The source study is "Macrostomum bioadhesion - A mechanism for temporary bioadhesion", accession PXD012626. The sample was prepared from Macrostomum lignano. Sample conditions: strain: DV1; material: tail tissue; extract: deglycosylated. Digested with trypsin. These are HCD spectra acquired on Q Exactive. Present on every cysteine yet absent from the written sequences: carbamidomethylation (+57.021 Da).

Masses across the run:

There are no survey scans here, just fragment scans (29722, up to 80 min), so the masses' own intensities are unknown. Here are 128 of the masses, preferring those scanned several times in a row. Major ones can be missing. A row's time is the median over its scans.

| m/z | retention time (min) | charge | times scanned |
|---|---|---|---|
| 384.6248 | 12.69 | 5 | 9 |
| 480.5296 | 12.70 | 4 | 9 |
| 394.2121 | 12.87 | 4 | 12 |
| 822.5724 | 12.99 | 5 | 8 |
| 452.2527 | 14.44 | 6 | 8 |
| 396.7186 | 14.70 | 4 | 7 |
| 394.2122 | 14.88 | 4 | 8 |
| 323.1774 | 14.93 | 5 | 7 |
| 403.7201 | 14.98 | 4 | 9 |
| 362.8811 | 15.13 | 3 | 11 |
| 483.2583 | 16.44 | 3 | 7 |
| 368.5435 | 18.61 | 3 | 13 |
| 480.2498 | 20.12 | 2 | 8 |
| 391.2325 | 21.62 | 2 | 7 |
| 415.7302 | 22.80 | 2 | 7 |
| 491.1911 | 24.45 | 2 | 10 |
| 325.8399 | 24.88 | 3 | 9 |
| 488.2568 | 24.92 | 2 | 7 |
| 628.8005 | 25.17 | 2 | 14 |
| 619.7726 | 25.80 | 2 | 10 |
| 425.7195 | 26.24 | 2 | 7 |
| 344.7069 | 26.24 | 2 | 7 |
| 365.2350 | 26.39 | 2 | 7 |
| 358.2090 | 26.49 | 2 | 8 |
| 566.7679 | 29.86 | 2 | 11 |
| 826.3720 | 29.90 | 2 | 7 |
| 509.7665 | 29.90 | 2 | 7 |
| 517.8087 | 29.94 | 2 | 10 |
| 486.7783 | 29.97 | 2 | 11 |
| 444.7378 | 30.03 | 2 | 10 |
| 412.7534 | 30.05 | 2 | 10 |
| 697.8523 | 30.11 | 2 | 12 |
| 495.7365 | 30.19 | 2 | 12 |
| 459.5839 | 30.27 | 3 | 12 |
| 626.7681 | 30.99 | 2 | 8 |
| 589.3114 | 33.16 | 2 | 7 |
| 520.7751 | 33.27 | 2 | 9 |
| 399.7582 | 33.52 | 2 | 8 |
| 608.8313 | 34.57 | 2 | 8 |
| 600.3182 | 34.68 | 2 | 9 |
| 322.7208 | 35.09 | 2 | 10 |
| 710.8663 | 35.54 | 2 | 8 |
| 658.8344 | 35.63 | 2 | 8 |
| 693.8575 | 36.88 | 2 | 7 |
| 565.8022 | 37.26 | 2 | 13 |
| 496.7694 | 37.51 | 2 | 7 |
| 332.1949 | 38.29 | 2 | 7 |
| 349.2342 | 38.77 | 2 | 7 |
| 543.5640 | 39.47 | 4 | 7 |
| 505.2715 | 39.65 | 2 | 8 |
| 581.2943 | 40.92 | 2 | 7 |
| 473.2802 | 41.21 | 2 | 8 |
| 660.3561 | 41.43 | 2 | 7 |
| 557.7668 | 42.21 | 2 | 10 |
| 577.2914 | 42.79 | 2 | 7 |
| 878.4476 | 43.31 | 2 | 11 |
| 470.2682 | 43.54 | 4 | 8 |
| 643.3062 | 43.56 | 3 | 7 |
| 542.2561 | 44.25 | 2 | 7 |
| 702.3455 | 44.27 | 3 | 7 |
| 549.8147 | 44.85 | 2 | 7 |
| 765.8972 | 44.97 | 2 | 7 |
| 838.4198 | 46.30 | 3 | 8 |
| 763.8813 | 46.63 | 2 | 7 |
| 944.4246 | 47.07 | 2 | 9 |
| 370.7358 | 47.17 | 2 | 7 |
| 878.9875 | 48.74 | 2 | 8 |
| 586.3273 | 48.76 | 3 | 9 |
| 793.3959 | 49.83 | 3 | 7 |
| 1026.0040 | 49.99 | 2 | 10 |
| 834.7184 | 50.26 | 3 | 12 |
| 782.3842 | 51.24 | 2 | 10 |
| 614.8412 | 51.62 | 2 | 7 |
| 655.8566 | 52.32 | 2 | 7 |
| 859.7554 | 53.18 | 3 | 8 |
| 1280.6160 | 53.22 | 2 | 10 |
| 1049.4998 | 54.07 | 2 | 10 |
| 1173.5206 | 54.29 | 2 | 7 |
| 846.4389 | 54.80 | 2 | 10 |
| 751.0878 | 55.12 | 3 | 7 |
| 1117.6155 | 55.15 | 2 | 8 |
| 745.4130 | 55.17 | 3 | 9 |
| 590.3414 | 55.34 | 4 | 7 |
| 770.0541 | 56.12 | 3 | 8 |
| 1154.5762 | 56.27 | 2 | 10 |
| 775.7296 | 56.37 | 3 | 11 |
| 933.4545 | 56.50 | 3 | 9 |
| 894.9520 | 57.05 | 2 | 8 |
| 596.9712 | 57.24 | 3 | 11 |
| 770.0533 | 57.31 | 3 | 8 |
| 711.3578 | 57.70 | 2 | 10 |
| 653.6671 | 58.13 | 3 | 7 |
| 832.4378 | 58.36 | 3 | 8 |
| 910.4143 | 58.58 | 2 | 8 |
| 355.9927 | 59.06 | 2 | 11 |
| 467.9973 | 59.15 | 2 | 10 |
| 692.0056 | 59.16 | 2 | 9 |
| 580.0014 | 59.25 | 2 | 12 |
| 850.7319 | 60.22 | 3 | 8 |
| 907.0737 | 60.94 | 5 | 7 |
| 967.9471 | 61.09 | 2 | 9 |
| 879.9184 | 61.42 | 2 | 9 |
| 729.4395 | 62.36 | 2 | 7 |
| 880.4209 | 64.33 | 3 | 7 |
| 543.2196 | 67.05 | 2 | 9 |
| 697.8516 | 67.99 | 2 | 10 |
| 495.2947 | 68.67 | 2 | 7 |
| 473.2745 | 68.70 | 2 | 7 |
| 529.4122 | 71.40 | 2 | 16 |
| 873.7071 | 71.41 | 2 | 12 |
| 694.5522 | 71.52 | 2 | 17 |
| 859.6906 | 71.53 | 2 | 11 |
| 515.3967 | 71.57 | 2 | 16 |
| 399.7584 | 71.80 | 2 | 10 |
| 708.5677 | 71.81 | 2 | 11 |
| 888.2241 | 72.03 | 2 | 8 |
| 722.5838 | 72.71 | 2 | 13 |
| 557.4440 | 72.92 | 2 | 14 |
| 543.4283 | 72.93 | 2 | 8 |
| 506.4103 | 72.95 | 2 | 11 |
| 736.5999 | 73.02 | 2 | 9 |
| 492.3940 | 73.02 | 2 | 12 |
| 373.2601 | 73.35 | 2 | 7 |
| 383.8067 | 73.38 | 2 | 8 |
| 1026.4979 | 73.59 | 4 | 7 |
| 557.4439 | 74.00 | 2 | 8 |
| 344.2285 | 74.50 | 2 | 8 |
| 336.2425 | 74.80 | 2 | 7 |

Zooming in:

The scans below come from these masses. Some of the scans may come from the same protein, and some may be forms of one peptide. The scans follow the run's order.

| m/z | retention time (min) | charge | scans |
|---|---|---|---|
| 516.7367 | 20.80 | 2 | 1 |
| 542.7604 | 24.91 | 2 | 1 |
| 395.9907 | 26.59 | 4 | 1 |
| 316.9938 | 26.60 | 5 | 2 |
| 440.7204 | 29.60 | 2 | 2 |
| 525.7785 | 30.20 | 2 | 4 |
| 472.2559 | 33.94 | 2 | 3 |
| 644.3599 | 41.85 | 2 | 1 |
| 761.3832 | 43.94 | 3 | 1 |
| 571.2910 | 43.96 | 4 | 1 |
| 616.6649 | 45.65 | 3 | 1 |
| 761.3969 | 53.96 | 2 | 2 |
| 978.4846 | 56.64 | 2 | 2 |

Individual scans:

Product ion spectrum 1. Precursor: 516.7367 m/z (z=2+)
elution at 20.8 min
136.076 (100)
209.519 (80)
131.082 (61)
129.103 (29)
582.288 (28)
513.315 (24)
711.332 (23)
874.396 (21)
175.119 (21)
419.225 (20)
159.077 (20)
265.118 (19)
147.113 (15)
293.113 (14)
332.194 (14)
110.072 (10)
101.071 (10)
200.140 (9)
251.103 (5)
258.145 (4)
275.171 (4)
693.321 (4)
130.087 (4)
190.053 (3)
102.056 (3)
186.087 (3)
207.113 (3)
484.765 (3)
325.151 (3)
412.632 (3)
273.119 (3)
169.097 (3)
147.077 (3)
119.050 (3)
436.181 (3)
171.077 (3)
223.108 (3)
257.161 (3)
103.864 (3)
Labelled peaks:
mz,ion
147.113,y1 +K
275.171,y2 +Q
332.194,y3 +G
419.225,y4 +S
582.288,y5 +Y
711.332,y6 +E
874.396,y7 +Y
159.077,b2 +SA
129.103,y1-H2O
130.087,y1-NH3
257.161,y2-H2O
258.145,y2-NH3
693.321,y6-H2O
131.082,a2
186.087,internal GQ
223.108,internal YS-CO
251.103,internal YS
265.118,internal YE-CO
273.119,internal SGQ
293.113,internal YE
436.181,internal YSGQ
101.071,immonium Q
102.056,immonium E
136.076,immonium Y
Rank 1: SAYEYSGQK
Probability: 0.99

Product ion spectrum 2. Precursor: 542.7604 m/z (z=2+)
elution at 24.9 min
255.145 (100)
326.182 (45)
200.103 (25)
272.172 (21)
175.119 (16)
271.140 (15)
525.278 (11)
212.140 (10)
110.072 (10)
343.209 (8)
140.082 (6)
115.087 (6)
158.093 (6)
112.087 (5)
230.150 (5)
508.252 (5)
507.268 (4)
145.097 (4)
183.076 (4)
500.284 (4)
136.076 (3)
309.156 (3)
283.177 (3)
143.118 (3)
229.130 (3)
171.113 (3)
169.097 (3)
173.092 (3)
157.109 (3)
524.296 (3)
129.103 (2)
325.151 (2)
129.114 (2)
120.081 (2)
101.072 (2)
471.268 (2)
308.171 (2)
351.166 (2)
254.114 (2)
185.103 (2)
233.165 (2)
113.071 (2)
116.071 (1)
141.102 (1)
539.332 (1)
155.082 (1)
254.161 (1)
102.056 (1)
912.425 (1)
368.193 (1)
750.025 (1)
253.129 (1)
Labelled peaks: no assignments
Rank 1: unidentified

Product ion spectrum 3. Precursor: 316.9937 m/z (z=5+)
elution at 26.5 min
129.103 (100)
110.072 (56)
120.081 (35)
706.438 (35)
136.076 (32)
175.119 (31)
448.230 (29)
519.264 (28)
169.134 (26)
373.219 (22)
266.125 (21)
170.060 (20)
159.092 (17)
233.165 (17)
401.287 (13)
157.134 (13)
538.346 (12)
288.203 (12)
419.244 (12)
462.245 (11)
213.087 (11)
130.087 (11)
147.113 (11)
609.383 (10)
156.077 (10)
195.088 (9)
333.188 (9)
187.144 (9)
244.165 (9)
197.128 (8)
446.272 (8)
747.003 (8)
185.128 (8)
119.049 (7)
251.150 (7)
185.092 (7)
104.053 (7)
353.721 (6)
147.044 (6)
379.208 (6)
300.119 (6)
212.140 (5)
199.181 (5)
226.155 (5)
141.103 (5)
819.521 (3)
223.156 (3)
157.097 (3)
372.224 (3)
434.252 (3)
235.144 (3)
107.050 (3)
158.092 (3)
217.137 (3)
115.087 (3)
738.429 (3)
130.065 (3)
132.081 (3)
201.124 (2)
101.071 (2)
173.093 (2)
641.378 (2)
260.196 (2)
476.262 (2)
Labelled peaks:
mz,ion
175.119,y1 +R
288.203,y2 +I
401.287,y3 +L
538.346,y4 +H
609.383,y5 +A
706.438,y6 +P
353.721,y6 2+
819.521,y7 +L
173.093,b2 +AT
158.092,y1-NH3
266.125,internal AGH
379.208,internal AGHL
419.244,internal HLPA
462.245,internal PVAGH
110.072,immonium H
Rank 1: ATKPVAGHLPAHLIR
Probability: 0.99

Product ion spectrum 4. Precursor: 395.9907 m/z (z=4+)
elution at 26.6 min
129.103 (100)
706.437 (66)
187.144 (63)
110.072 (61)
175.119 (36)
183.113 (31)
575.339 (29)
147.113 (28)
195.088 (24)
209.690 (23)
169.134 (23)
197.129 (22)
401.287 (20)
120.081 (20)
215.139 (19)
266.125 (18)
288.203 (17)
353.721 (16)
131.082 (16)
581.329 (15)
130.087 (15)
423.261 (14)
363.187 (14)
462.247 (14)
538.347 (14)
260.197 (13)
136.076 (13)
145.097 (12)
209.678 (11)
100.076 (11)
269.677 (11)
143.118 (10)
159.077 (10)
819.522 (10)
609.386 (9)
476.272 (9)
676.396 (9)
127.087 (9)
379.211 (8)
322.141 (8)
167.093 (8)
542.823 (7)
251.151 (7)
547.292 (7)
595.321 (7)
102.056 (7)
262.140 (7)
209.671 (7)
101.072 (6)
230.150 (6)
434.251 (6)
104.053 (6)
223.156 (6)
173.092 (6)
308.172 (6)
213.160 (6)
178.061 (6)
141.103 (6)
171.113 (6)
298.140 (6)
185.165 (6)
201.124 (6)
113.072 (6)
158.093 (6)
The same neutral mass as scan 3, in a different charge state and at about the same time. Shared peaks include scan 3's y1, y2, y3, y4, y5, y6, y6 2+ and y7.
Labelled peaks:
mz,ion
175.119,y1 +R
288.203,y2 +I
401.287,y3 +L
538.347,y4 +H
269.677,y4 2+
609.386,y5 +A
706.437,y6 +P
353.721,y6 2+
819.522,y7 +L
542.823,y10 2+ +AGH
173.092,b2 +AT
158.093,y1-NH3
145.097,a2
266.125,internal AGH
308.172,internal GHL
379.211,internal AGHL
462.247,internal PVAGH
110.072,immonium H
Rank 1: ATKPVAGHLPAHLIR
Probability: 0.99

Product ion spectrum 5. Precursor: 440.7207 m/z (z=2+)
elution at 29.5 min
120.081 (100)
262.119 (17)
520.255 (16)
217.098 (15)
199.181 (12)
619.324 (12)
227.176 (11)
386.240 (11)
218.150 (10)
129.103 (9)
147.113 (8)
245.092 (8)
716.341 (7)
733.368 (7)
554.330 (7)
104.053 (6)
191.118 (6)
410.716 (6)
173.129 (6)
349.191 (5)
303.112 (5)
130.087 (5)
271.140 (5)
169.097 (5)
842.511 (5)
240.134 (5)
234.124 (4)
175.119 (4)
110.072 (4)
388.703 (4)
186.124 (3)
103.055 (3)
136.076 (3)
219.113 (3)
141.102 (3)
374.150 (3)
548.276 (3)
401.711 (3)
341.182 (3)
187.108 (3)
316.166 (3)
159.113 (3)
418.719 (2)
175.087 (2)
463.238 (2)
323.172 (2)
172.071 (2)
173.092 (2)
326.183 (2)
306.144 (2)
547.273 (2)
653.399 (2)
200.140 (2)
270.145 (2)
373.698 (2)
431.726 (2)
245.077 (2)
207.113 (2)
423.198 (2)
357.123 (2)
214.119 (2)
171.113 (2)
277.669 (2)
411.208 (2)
Labelled peaks:
mz,ion
147.113,y1 +K
218.150,y2 +A
349.191,y3 +M
463.238,y4 +N
520.255,y5 +G
619.324,y6 +V
733.368,y7 +N
262.119,b2 +FN
129.103,y1-H2O
130.087,y1-NH3
200.140,y2-H2O
716.341,y7-NH3
245.092,b2-NH3
234.124,a2
172.071,internal GN
186.124,internal NV-CO
214.119,internal NV
271.140,internal NVG
303.112,internal GNM
374.150,internal GNMA
104.053,immonium M
120.081,immonium F
Rank 1: FNVGNMAK
Probability: 0.99

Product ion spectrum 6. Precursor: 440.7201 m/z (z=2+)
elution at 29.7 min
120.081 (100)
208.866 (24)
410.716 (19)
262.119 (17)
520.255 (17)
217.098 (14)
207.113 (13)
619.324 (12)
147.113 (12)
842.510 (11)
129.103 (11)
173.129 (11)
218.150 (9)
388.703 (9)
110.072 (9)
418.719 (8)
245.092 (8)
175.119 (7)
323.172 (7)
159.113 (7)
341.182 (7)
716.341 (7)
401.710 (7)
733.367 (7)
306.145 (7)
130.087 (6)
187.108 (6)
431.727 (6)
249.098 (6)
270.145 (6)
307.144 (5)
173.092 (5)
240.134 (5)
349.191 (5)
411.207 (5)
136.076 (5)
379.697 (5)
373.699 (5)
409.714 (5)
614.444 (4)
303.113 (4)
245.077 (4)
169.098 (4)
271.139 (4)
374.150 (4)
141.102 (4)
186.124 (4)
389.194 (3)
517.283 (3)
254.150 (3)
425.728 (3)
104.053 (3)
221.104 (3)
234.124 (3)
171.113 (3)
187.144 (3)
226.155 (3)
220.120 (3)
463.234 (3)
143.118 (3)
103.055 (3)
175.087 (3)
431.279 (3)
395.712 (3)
Same precursor as scan 5 and at about the same time. The peaks in common include that scan's b2, y1, y2, y3, y4, y5, y6 and y7.
Labelled peaks:
mz,ion
147.113,y1 +K
218.150,y2 +A
349.191,y3 +M
463.234,y4 +N
520.255,y5 +G
619.324,y6 +V
733.367,y7 +N
262.119,b2 +FN
129.103,y1-H2O
130.087,y1-NH3
716.341,y7-NH3
245.092,b2-NH3
234.124,a2
271.139,internal NVG
303.113,internal GNM
374.150,internal GNMA
104.053,immonium M
120.081,immonium F
Rank 1: FNVGNMAK
Probability: 0.99

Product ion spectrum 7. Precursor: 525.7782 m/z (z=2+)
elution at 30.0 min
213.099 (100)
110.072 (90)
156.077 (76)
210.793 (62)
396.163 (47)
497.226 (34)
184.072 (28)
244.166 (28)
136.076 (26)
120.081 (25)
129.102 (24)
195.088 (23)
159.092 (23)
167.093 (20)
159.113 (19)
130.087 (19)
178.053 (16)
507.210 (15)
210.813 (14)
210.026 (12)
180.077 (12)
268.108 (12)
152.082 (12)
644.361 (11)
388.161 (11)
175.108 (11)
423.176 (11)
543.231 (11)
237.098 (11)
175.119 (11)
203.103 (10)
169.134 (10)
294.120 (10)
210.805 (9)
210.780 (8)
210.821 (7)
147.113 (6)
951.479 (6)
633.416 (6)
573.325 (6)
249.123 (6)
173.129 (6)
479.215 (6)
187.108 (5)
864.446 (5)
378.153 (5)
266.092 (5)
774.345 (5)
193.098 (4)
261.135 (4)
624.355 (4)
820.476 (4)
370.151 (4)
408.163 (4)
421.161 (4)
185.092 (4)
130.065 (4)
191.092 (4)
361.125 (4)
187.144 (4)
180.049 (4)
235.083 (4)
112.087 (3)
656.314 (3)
Labelled peaks:
mz,ion
147.113,y1 +K
244.166,y2 +P
573.325,y5 +SEL
644.361,y6 +A
864.446,y8 +GY
951.479,y9 +S
187.108,b2 +VS
129.102,y1-H2O
130.087,y1-NH3
159.113,a2
136.076,immonium Y
Rank 1: VSGYASELPK
Probability: 0.90

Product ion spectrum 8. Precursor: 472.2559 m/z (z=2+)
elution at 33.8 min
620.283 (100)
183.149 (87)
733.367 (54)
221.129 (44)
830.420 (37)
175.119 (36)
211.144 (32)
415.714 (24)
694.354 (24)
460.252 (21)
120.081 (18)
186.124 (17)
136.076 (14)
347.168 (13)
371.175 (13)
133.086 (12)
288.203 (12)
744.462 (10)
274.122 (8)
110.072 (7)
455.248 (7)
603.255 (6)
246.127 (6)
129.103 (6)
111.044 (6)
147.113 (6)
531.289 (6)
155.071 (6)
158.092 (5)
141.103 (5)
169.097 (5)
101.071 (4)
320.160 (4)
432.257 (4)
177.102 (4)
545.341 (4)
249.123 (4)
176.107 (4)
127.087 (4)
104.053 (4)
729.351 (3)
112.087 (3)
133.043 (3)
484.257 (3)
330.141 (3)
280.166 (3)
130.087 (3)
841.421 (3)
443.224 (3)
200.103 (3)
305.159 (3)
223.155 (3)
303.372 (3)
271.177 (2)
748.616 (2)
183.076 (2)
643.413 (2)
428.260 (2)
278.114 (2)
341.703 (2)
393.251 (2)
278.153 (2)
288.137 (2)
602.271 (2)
Labelled peaks:
mz,ion
175.119,y1 +R
347.168,y3 +GD
460.252,y4 +I
620.283,y5 +C
733.367,y6 +I
830.420,y7 +P
415.714,y7 2+
211.144,b2 +IP
484.257,b4 +IC
158.092,y1-NH3
330.141,y3-NH3
443.224,y4-NH3
602.271,y5-H2O
603.255,y5-NH3
183.149,a2
246.127,internal IC-CO
274.122,internal IC
371.175,internal PIC
112.087,immonium R-NH3
133.043,immonium C(cam)
Rank 1: IPICIGDR
Probability: 0.99

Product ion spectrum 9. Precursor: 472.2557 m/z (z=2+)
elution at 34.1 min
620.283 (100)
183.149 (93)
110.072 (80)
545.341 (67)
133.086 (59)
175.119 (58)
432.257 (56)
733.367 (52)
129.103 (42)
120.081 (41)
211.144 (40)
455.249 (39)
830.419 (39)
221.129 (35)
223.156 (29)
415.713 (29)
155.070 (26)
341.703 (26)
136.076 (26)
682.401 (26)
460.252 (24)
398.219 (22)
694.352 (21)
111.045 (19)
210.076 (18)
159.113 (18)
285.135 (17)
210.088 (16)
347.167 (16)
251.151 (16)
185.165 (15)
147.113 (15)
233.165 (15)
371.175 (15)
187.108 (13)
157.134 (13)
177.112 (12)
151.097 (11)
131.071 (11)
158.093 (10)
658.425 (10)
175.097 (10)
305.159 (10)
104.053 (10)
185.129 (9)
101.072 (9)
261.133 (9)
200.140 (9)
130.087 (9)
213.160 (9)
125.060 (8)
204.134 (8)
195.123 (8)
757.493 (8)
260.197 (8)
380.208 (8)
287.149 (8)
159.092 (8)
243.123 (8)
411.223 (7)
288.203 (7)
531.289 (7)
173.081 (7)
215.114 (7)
The same precursor as scan 8 and at about the same time. Recurring here: scan 8's b2, y1, y3, y4, y5, y6, y7 and y7 2+.
Labelled peaks:
mz,ion
175.119,y1 +R
347.167,y3 +GD
460.252,y4 +I
620.283,y5 +C
733.367,y6 +I
830.419,y7 +P
415.713,y7 2+
211.144,b2 +IP
158.093,y1-NH3
183.149,a2
371.175,internal PIC
Rank 1: IPICIGDR
Probability: 0.99

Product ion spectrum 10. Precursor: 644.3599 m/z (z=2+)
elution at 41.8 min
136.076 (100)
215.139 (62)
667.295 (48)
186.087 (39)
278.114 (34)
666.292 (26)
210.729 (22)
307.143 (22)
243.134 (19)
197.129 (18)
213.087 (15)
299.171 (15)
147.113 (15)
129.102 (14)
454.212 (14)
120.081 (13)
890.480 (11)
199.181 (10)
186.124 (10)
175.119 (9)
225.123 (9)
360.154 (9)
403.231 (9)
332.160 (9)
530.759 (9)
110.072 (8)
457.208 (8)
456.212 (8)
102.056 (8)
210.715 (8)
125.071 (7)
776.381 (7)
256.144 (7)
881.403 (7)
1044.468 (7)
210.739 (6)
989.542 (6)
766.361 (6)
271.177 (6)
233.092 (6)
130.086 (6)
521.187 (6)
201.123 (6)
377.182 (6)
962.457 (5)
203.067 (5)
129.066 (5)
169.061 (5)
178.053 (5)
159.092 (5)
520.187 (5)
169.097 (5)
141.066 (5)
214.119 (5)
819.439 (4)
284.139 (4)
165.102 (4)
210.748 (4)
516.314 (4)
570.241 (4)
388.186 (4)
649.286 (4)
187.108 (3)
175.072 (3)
Labelled peaks:
mz,ion
147.113,y1 +K
403.231,y4 +GQA
516.314,y5 +L
819.439,y8 +ATM
890.480,y9 +A
989.542,y10 +V
186.087,b2 +AN
299.171,b3 +I
129.102,y1-H2O
130.086,y1-NH3
201.123,y2-NH3
169.061,b2-NH3
271.177,a3
Rank 1: ANIVAATMLGQAK
Probability: 0.99

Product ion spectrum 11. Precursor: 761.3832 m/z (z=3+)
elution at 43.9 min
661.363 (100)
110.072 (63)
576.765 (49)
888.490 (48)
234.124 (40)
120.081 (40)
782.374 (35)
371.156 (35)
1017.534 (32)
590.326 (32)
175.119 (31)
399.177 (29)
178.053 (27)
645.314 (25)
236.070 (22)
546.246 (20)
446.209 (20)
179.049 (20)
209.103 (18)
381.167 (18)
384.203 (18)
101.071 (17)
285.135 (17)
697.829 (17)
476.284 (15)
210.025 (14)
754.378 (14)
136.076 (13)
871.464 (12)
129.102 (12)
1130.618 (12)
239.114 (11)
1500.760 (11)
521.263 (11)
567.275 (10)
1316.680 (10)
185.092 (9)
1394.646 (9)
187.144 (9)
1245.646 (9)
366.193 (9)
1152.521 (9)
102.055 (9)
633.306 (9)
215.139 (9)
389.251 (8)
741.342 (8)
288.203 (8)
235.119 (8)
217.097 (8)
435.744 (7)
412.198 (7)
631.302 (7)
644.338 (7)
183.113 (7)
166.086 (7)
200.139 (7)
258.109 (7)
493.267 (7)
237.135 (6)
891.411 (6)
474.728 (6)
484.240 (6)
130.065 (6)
Labelled peaks:
mz,ion
175.119,y1 +R
288.203,y2 +I
389.251,y3 +T
476.284,y4 +S
590.326,y5 +N
661.363,y6 +A
888.490,y8 +QV
1017.534,y9 +E
1130.618,y10 +L
1245.646,y11 +D
1316.680,y12 +A
1500.760,y14 +PS
399.177,b3 +NFH
546.246,b4 +F
645.314,b5 +V
782.374,b6 +H
1152.521,b10
576.765,b10 2+
633.306,b11 2+ +L
1394.646,b12 +E
697.829,b12 2+
644.338,y6-NH3
871.464,y8-NH3
435.744,y8-H2O 2+
381.167,b3-H2O
474.728,b8-H2O 2+
234.124,a2
754.378,a6
185.092,internal PS
187.144,internal TI-CO
215.139,internal TI
235.119,internal HP
237.135,internal VH
258.109,internal EQ
285.135,internal FH
371.156,internal PSAD
384.203,internal HFV
484.240,internal PSADL
521.263,internal HFVH
101.071,immonium Q
102.055,immonium E
110.072,immonium H
120.081,immonium F
Rank 1: NFHFVHPSADLEQVANSTIR
Probability: 0.99

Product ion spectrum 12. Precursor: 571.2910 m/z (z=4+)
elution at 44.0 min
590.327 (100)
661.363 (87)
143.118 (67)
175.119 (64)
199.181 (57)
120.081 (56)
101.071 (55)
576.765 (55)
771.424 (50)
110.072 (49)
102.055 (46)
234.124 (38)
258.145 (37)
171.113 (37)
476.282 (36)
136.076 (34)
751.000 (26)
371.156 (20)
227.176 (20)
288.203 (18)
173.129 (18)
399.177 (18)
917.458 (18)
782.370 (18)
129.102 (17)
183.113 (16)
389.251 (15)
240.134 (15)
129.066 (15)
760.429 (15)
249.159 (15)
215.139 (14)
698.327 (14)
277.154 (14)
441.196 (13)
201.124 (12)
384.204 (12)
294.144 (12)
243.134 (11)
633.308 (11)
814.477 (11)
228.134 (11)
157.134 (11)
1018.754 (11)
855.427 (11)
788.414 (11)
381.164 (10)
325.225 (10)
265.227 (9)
The same neutral mass as scan 11, at another charge and at about the same time. Recurring here: that scan's b10 2+, b11 2+, y1, y2, y3, y4, y5 and y6.
Labelled peaks:
mz,ion
175.119,y1 +R
288.203,y2 +I
389.251,y3 +T
476.282,y4 +S
590.327,y5 +N
661.363,y6 +A
760.429,y7 +V
399.177,b3 +NFH
782.370,b6 +FVH
576.765,b10 2+
633.308,b11 2+ +L
381.164,b3-H2O
234.124,a2
143.118,internal VA-CO
171.113,internal VA
215.139,internal TI
228.134,internal QV
243.134,internal LE
371.156,internal PSAD
384.204,internal HFV
101.071,immonium Q
102.055,immonium E
110.072,immonium H
120.081,immonium F
Rank 1: NFHFVHPSADLEQVANSTIR
Probability: 0.99

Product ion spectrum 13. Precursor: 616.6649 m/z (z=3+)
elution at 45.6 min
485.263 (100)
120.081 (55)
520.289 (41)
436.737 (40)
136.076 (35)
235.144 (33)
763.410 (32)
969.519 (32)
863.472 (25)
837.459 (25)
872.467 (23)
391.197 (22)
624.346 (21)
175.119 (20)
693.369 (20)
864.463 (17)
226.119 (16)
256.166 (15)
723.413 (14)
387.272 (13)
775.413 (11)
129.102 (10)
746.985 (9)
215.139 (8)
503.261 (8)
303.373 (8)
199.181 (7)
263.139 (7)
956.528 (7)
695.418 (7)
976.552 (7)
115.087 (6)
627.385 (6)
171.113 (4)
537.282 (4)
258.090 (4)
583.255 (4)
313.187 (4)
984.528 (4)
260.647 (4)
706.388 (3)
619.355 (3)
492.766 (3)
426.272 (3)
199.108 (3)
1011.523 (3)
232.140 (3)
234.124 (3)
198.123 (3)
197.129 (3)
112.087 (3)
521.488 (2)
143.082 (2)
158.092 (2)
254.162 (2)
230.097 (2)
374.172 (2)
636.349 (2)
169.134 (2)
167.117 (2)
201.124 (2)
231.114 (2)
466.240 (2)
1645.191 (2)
Labelled peaks:
mz,ion
175.119,y1 +R
520.289,y4 +PTF
260.647,y4 2+
619.355,y5 +V
706.388,y6 +S
763.410,y7 +G
864.463,y8 +T
1011.523,y9 +F
254.162,b2 +RP
624.346,b6
723.413,b7 +V
837.459,b8 +N
984.528,b9 +F
492.766,b9 2+
158.092,y1-NH3
503.261,y4-NH3
695.418,a7
956.528,a9
112.087,immonium R-NH3
120.081,immonium F
Rank 1: RPELAGVNFTGSVPTFR
Probability: 0.99

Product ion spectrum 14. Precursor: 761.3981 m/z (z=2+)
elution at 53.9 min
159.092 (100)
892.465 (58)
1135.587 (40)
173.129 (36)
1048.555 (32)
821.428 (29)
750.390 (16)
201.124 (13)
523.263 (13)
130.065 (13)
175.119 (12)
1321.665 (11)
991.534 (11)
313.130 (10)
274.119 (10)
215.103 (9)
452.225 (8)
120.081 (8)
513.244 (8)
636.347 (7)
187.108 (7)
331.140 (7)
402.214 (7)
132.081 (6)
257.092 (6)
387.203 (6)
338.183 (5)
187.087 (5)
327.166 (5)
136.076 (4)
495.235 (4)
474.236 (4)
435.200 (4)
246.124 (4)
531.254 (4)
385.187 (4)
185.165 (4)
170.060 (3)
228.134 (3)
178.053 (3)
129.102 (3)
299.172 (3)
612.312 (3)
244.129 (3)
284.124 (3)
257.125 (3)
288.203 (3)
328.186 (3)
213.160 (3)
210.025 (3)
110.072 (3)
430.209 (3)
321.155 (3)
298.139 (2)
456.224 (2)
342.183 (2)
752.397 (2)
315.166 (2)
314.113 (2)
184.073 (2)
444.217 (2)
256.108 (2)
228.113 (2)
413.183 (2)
Labelled peaks:
mz,ion
175.119,y1 +R
338.183,y2 +Y
452.225,y3 +N
523.263,y4 +A
636.347,y5 +L
750.390,y6 +N
821.428,y7 +A
892.465,y8 +A
991.534,y9 +V
1048.555,y10 +G
1135.587,y11 +S
1321.665,y12 +W
201.124,b2 +SI
387.203,b3 +W
474.236,b4 +S
531.254,b5 +G
321.155,y2-NH3
435.200,y3-NH3
456.224,b4-H2O
513.244,b5-H2O
612.312,b6-H2O
173.129,a2
752.397,prec-H2O 2+
228.134,internal NL
244.129,internal SGV
246.124,internal WS-CO
256.108,internal WS-H2O
257.125,internal AAN
274.119,internal WS
299.172,internal ANL
313.130,internal WSG-H2O
315.166,internal SGVA
331.140,internal WSG
430.209,internal WSGV
136.076,immonium Y
159.092,immonium W
Rank 1: SIWSGVAANLANYR
Probability: 0.99

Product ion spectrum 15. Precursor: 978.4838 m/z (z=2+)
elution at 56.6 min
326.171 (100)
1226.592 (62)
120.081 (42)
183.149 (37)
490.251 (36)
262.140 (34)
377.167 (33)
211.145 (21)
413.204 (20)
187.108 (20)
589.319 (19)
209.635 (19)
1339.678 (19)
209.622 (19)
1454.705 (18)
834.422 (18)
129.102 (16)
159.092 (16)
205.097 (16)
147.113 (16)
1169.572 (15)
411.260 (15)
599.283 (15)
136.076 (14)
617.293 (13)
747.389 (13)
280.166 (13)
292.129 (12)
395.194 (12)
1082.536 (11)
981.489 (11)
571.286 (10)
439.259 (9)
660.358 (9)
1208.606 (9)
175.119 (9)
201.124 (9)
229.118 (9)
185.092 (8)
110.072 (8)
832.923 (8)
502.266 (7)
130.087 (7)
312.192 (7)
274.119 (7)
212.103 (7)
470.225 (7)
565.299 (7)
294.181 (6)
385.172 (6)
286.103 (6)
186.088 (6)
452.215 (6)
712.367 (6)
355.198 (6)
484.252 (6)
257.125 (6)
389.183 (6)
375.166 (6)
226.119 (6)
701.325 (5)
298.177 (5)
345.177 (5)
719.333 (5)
Labelled peaks:
mz,ion
147.113,y1 +K
262.140,y2 +D
377.167,y3 +D
490.251,y4 +I
589.319,y5 +V
660.358,y6 +A
747.389,y7 +S
834.422,y8 +S
981.489,y9 +F
1082.536,y10 +T
1169.572,y11 +S
1226.592,y12 +G
1339.678,y13 +I
1454.705,y14 +D
832.923,y16 2+ +PL
205.097,b2 +FG
292.129,b3 +S
389.183,b4 +P
502.266,b5 +L
617.293,b6 +D
129.102,y1-H2O
130.087,y1-NH3
274.119,b3-H2O
484.252,b5-H2O
599.283,b6-H2O
712.367,b7-H2O
183.149,internal PL-CO
185.092,internal SP
201.124,internal LD-CO
211.145,internal PL
229.118,internal LD
280.166,internal SPL-H2O
298.177,internal SPL
326.171,internal PLD
345.177,internal SSAV
355.198,internal GSPL
413.204,internal SPLD
439.259,internal PLDI
120.081,immonium F
Rank 1: FGSPLDIGSTFSSAVIDDK
Probability: 0.99

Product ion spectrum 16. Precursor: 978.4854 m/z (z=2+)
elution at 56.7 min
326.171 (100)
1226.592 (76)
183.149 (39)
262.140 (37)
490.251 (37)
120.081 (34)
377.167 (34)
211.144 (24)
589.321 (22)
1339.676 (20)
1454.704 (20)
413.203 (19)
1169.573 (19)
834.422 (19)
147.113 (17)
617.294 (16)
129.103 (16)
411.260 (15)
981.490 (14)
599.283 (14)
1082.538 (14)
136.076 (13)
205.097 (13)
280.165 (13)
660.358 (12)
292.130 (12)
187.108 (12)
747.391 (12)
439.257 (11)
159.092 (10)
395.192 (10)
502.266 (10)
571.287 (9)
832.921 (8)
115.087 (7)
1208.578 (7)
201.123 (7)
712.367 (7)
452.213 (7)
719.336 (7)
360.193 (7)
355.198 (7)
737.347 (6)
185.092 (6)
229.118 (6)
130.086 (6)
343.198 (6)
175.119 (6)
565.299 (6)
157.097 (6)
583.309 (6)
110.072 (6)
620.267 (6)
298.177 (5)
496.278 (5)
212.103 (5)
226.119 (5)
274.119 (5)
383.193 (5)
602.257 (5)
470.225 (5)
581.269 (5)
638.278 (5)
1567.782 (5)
Same precursor as scan 15 and at about the same time. Recurring here: scan 15's y8, y9, y10, y11, y12, y13, y14 and y16 2+.
Labelled peaks:
mz,ion
147.113,y1 +K
262.140,y2 +D
377.167,y3 +D
490.251,y4 +I
589.321,y5 +V
660.358,y6 +A
747.391,y7 +S
834.422,y8 +S
981.490,y9 +F
1082.538,y10 +T
1169.573,y11 +S
1226.592,y12 +G
1339.676,y13 +I
1454.704,y14 +D
1567.782,y15 +L
832.921,y16 2+ +P
205.097,b2 +FG
292.130,b3 +S
502.266,b5 +PL
617.294,b6 +D
129.103,y1-H2O
130.086,y1-NH3
1208.578,y12-H2O
719.336,y14-NH3 2+
274.119,b3-H2O
599.283,b6-H2O
712.367,b7-H2O
157.097,internal SP-CO
183.149,internal PL-CO
185.092,internal SP
201.123,internal LD-CO
211.144,internal PL
229.118,internal LD
280.165,internal SPL-H2O
298.177,internal SPL
326.171,internal PLD
355.198,internal GSPL
413.203,internal SPLD
439.257,internal PLDI
496.278,internal PLDIG
583.309,internal PLDIGS
120.081,immonium F
Rank 1: FGSPLDIGSTFSSAVIDDK
Probability: 0.99

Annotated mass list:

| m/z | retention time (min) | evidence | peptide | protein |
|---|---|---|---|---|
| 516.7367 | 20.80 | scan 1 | SAYEYSGQK | Uncharacterized protein (A0A267FBR3) |
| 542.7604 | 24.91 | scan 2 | unassigned | - |
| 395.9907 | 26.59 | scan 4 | ATKPVAGHLPAHLIR | Uncharacterized protein (A0A267FBR3) |
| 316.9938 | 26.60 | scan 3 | ATKPVAGHLPAHLIR | Uncharacterized protein (A0A267FBR3) |
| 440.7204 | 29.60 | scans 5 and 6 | FNVGNMAK | Uncharacterized protein (A0A267FBR3) |
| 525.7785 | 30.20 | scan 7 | VSGYASELPK | Uncharacterized protein (A0A267FBR3) |
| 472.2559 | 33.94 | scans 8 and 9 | IPICIGDR | Uncharacterized protein (A0A267FBR3) |
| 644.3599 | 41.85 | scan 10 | ANIVAATMLGQAK | Uncharacterized protein (A0A267FBR3) |
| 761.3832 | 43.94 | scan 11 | NFHFVHPSADLEQVANSTIR | Uncharacterized protein (A0A267FBR3) |
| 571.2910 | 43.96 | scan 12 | NFHFVHPSADLEQVANSTIR | Uncharacterized protein (A0A267FBR3) |
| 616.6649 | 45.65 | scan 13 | RPELAGVNFTGSVPTFR | Uncharacterized protein (A0A267FBR3) |
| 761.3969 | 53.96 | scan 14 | SIWSGVAANLANYR | Uncharacterized protein (A0A267FBR3) |
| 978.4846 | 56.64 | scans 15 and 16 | FGSPLDIGSTFSSAVIDDK | Uncharacterized protein (A0A267FBR3) |

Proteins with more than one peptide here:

- Scans 1, 3, 4, 5, 6, 7, 8, 9, 10, 11, 12, 13, 14, 15 and 16: 10 peptides of Uncharacterized protein (BOX15_Mlig018145g1, A0A267FBR3). These scans cover residues 73-80, 150-162, 181-188, 285-315, 328-356, 386-404, 409-418 and 561-575 of its 575 residues.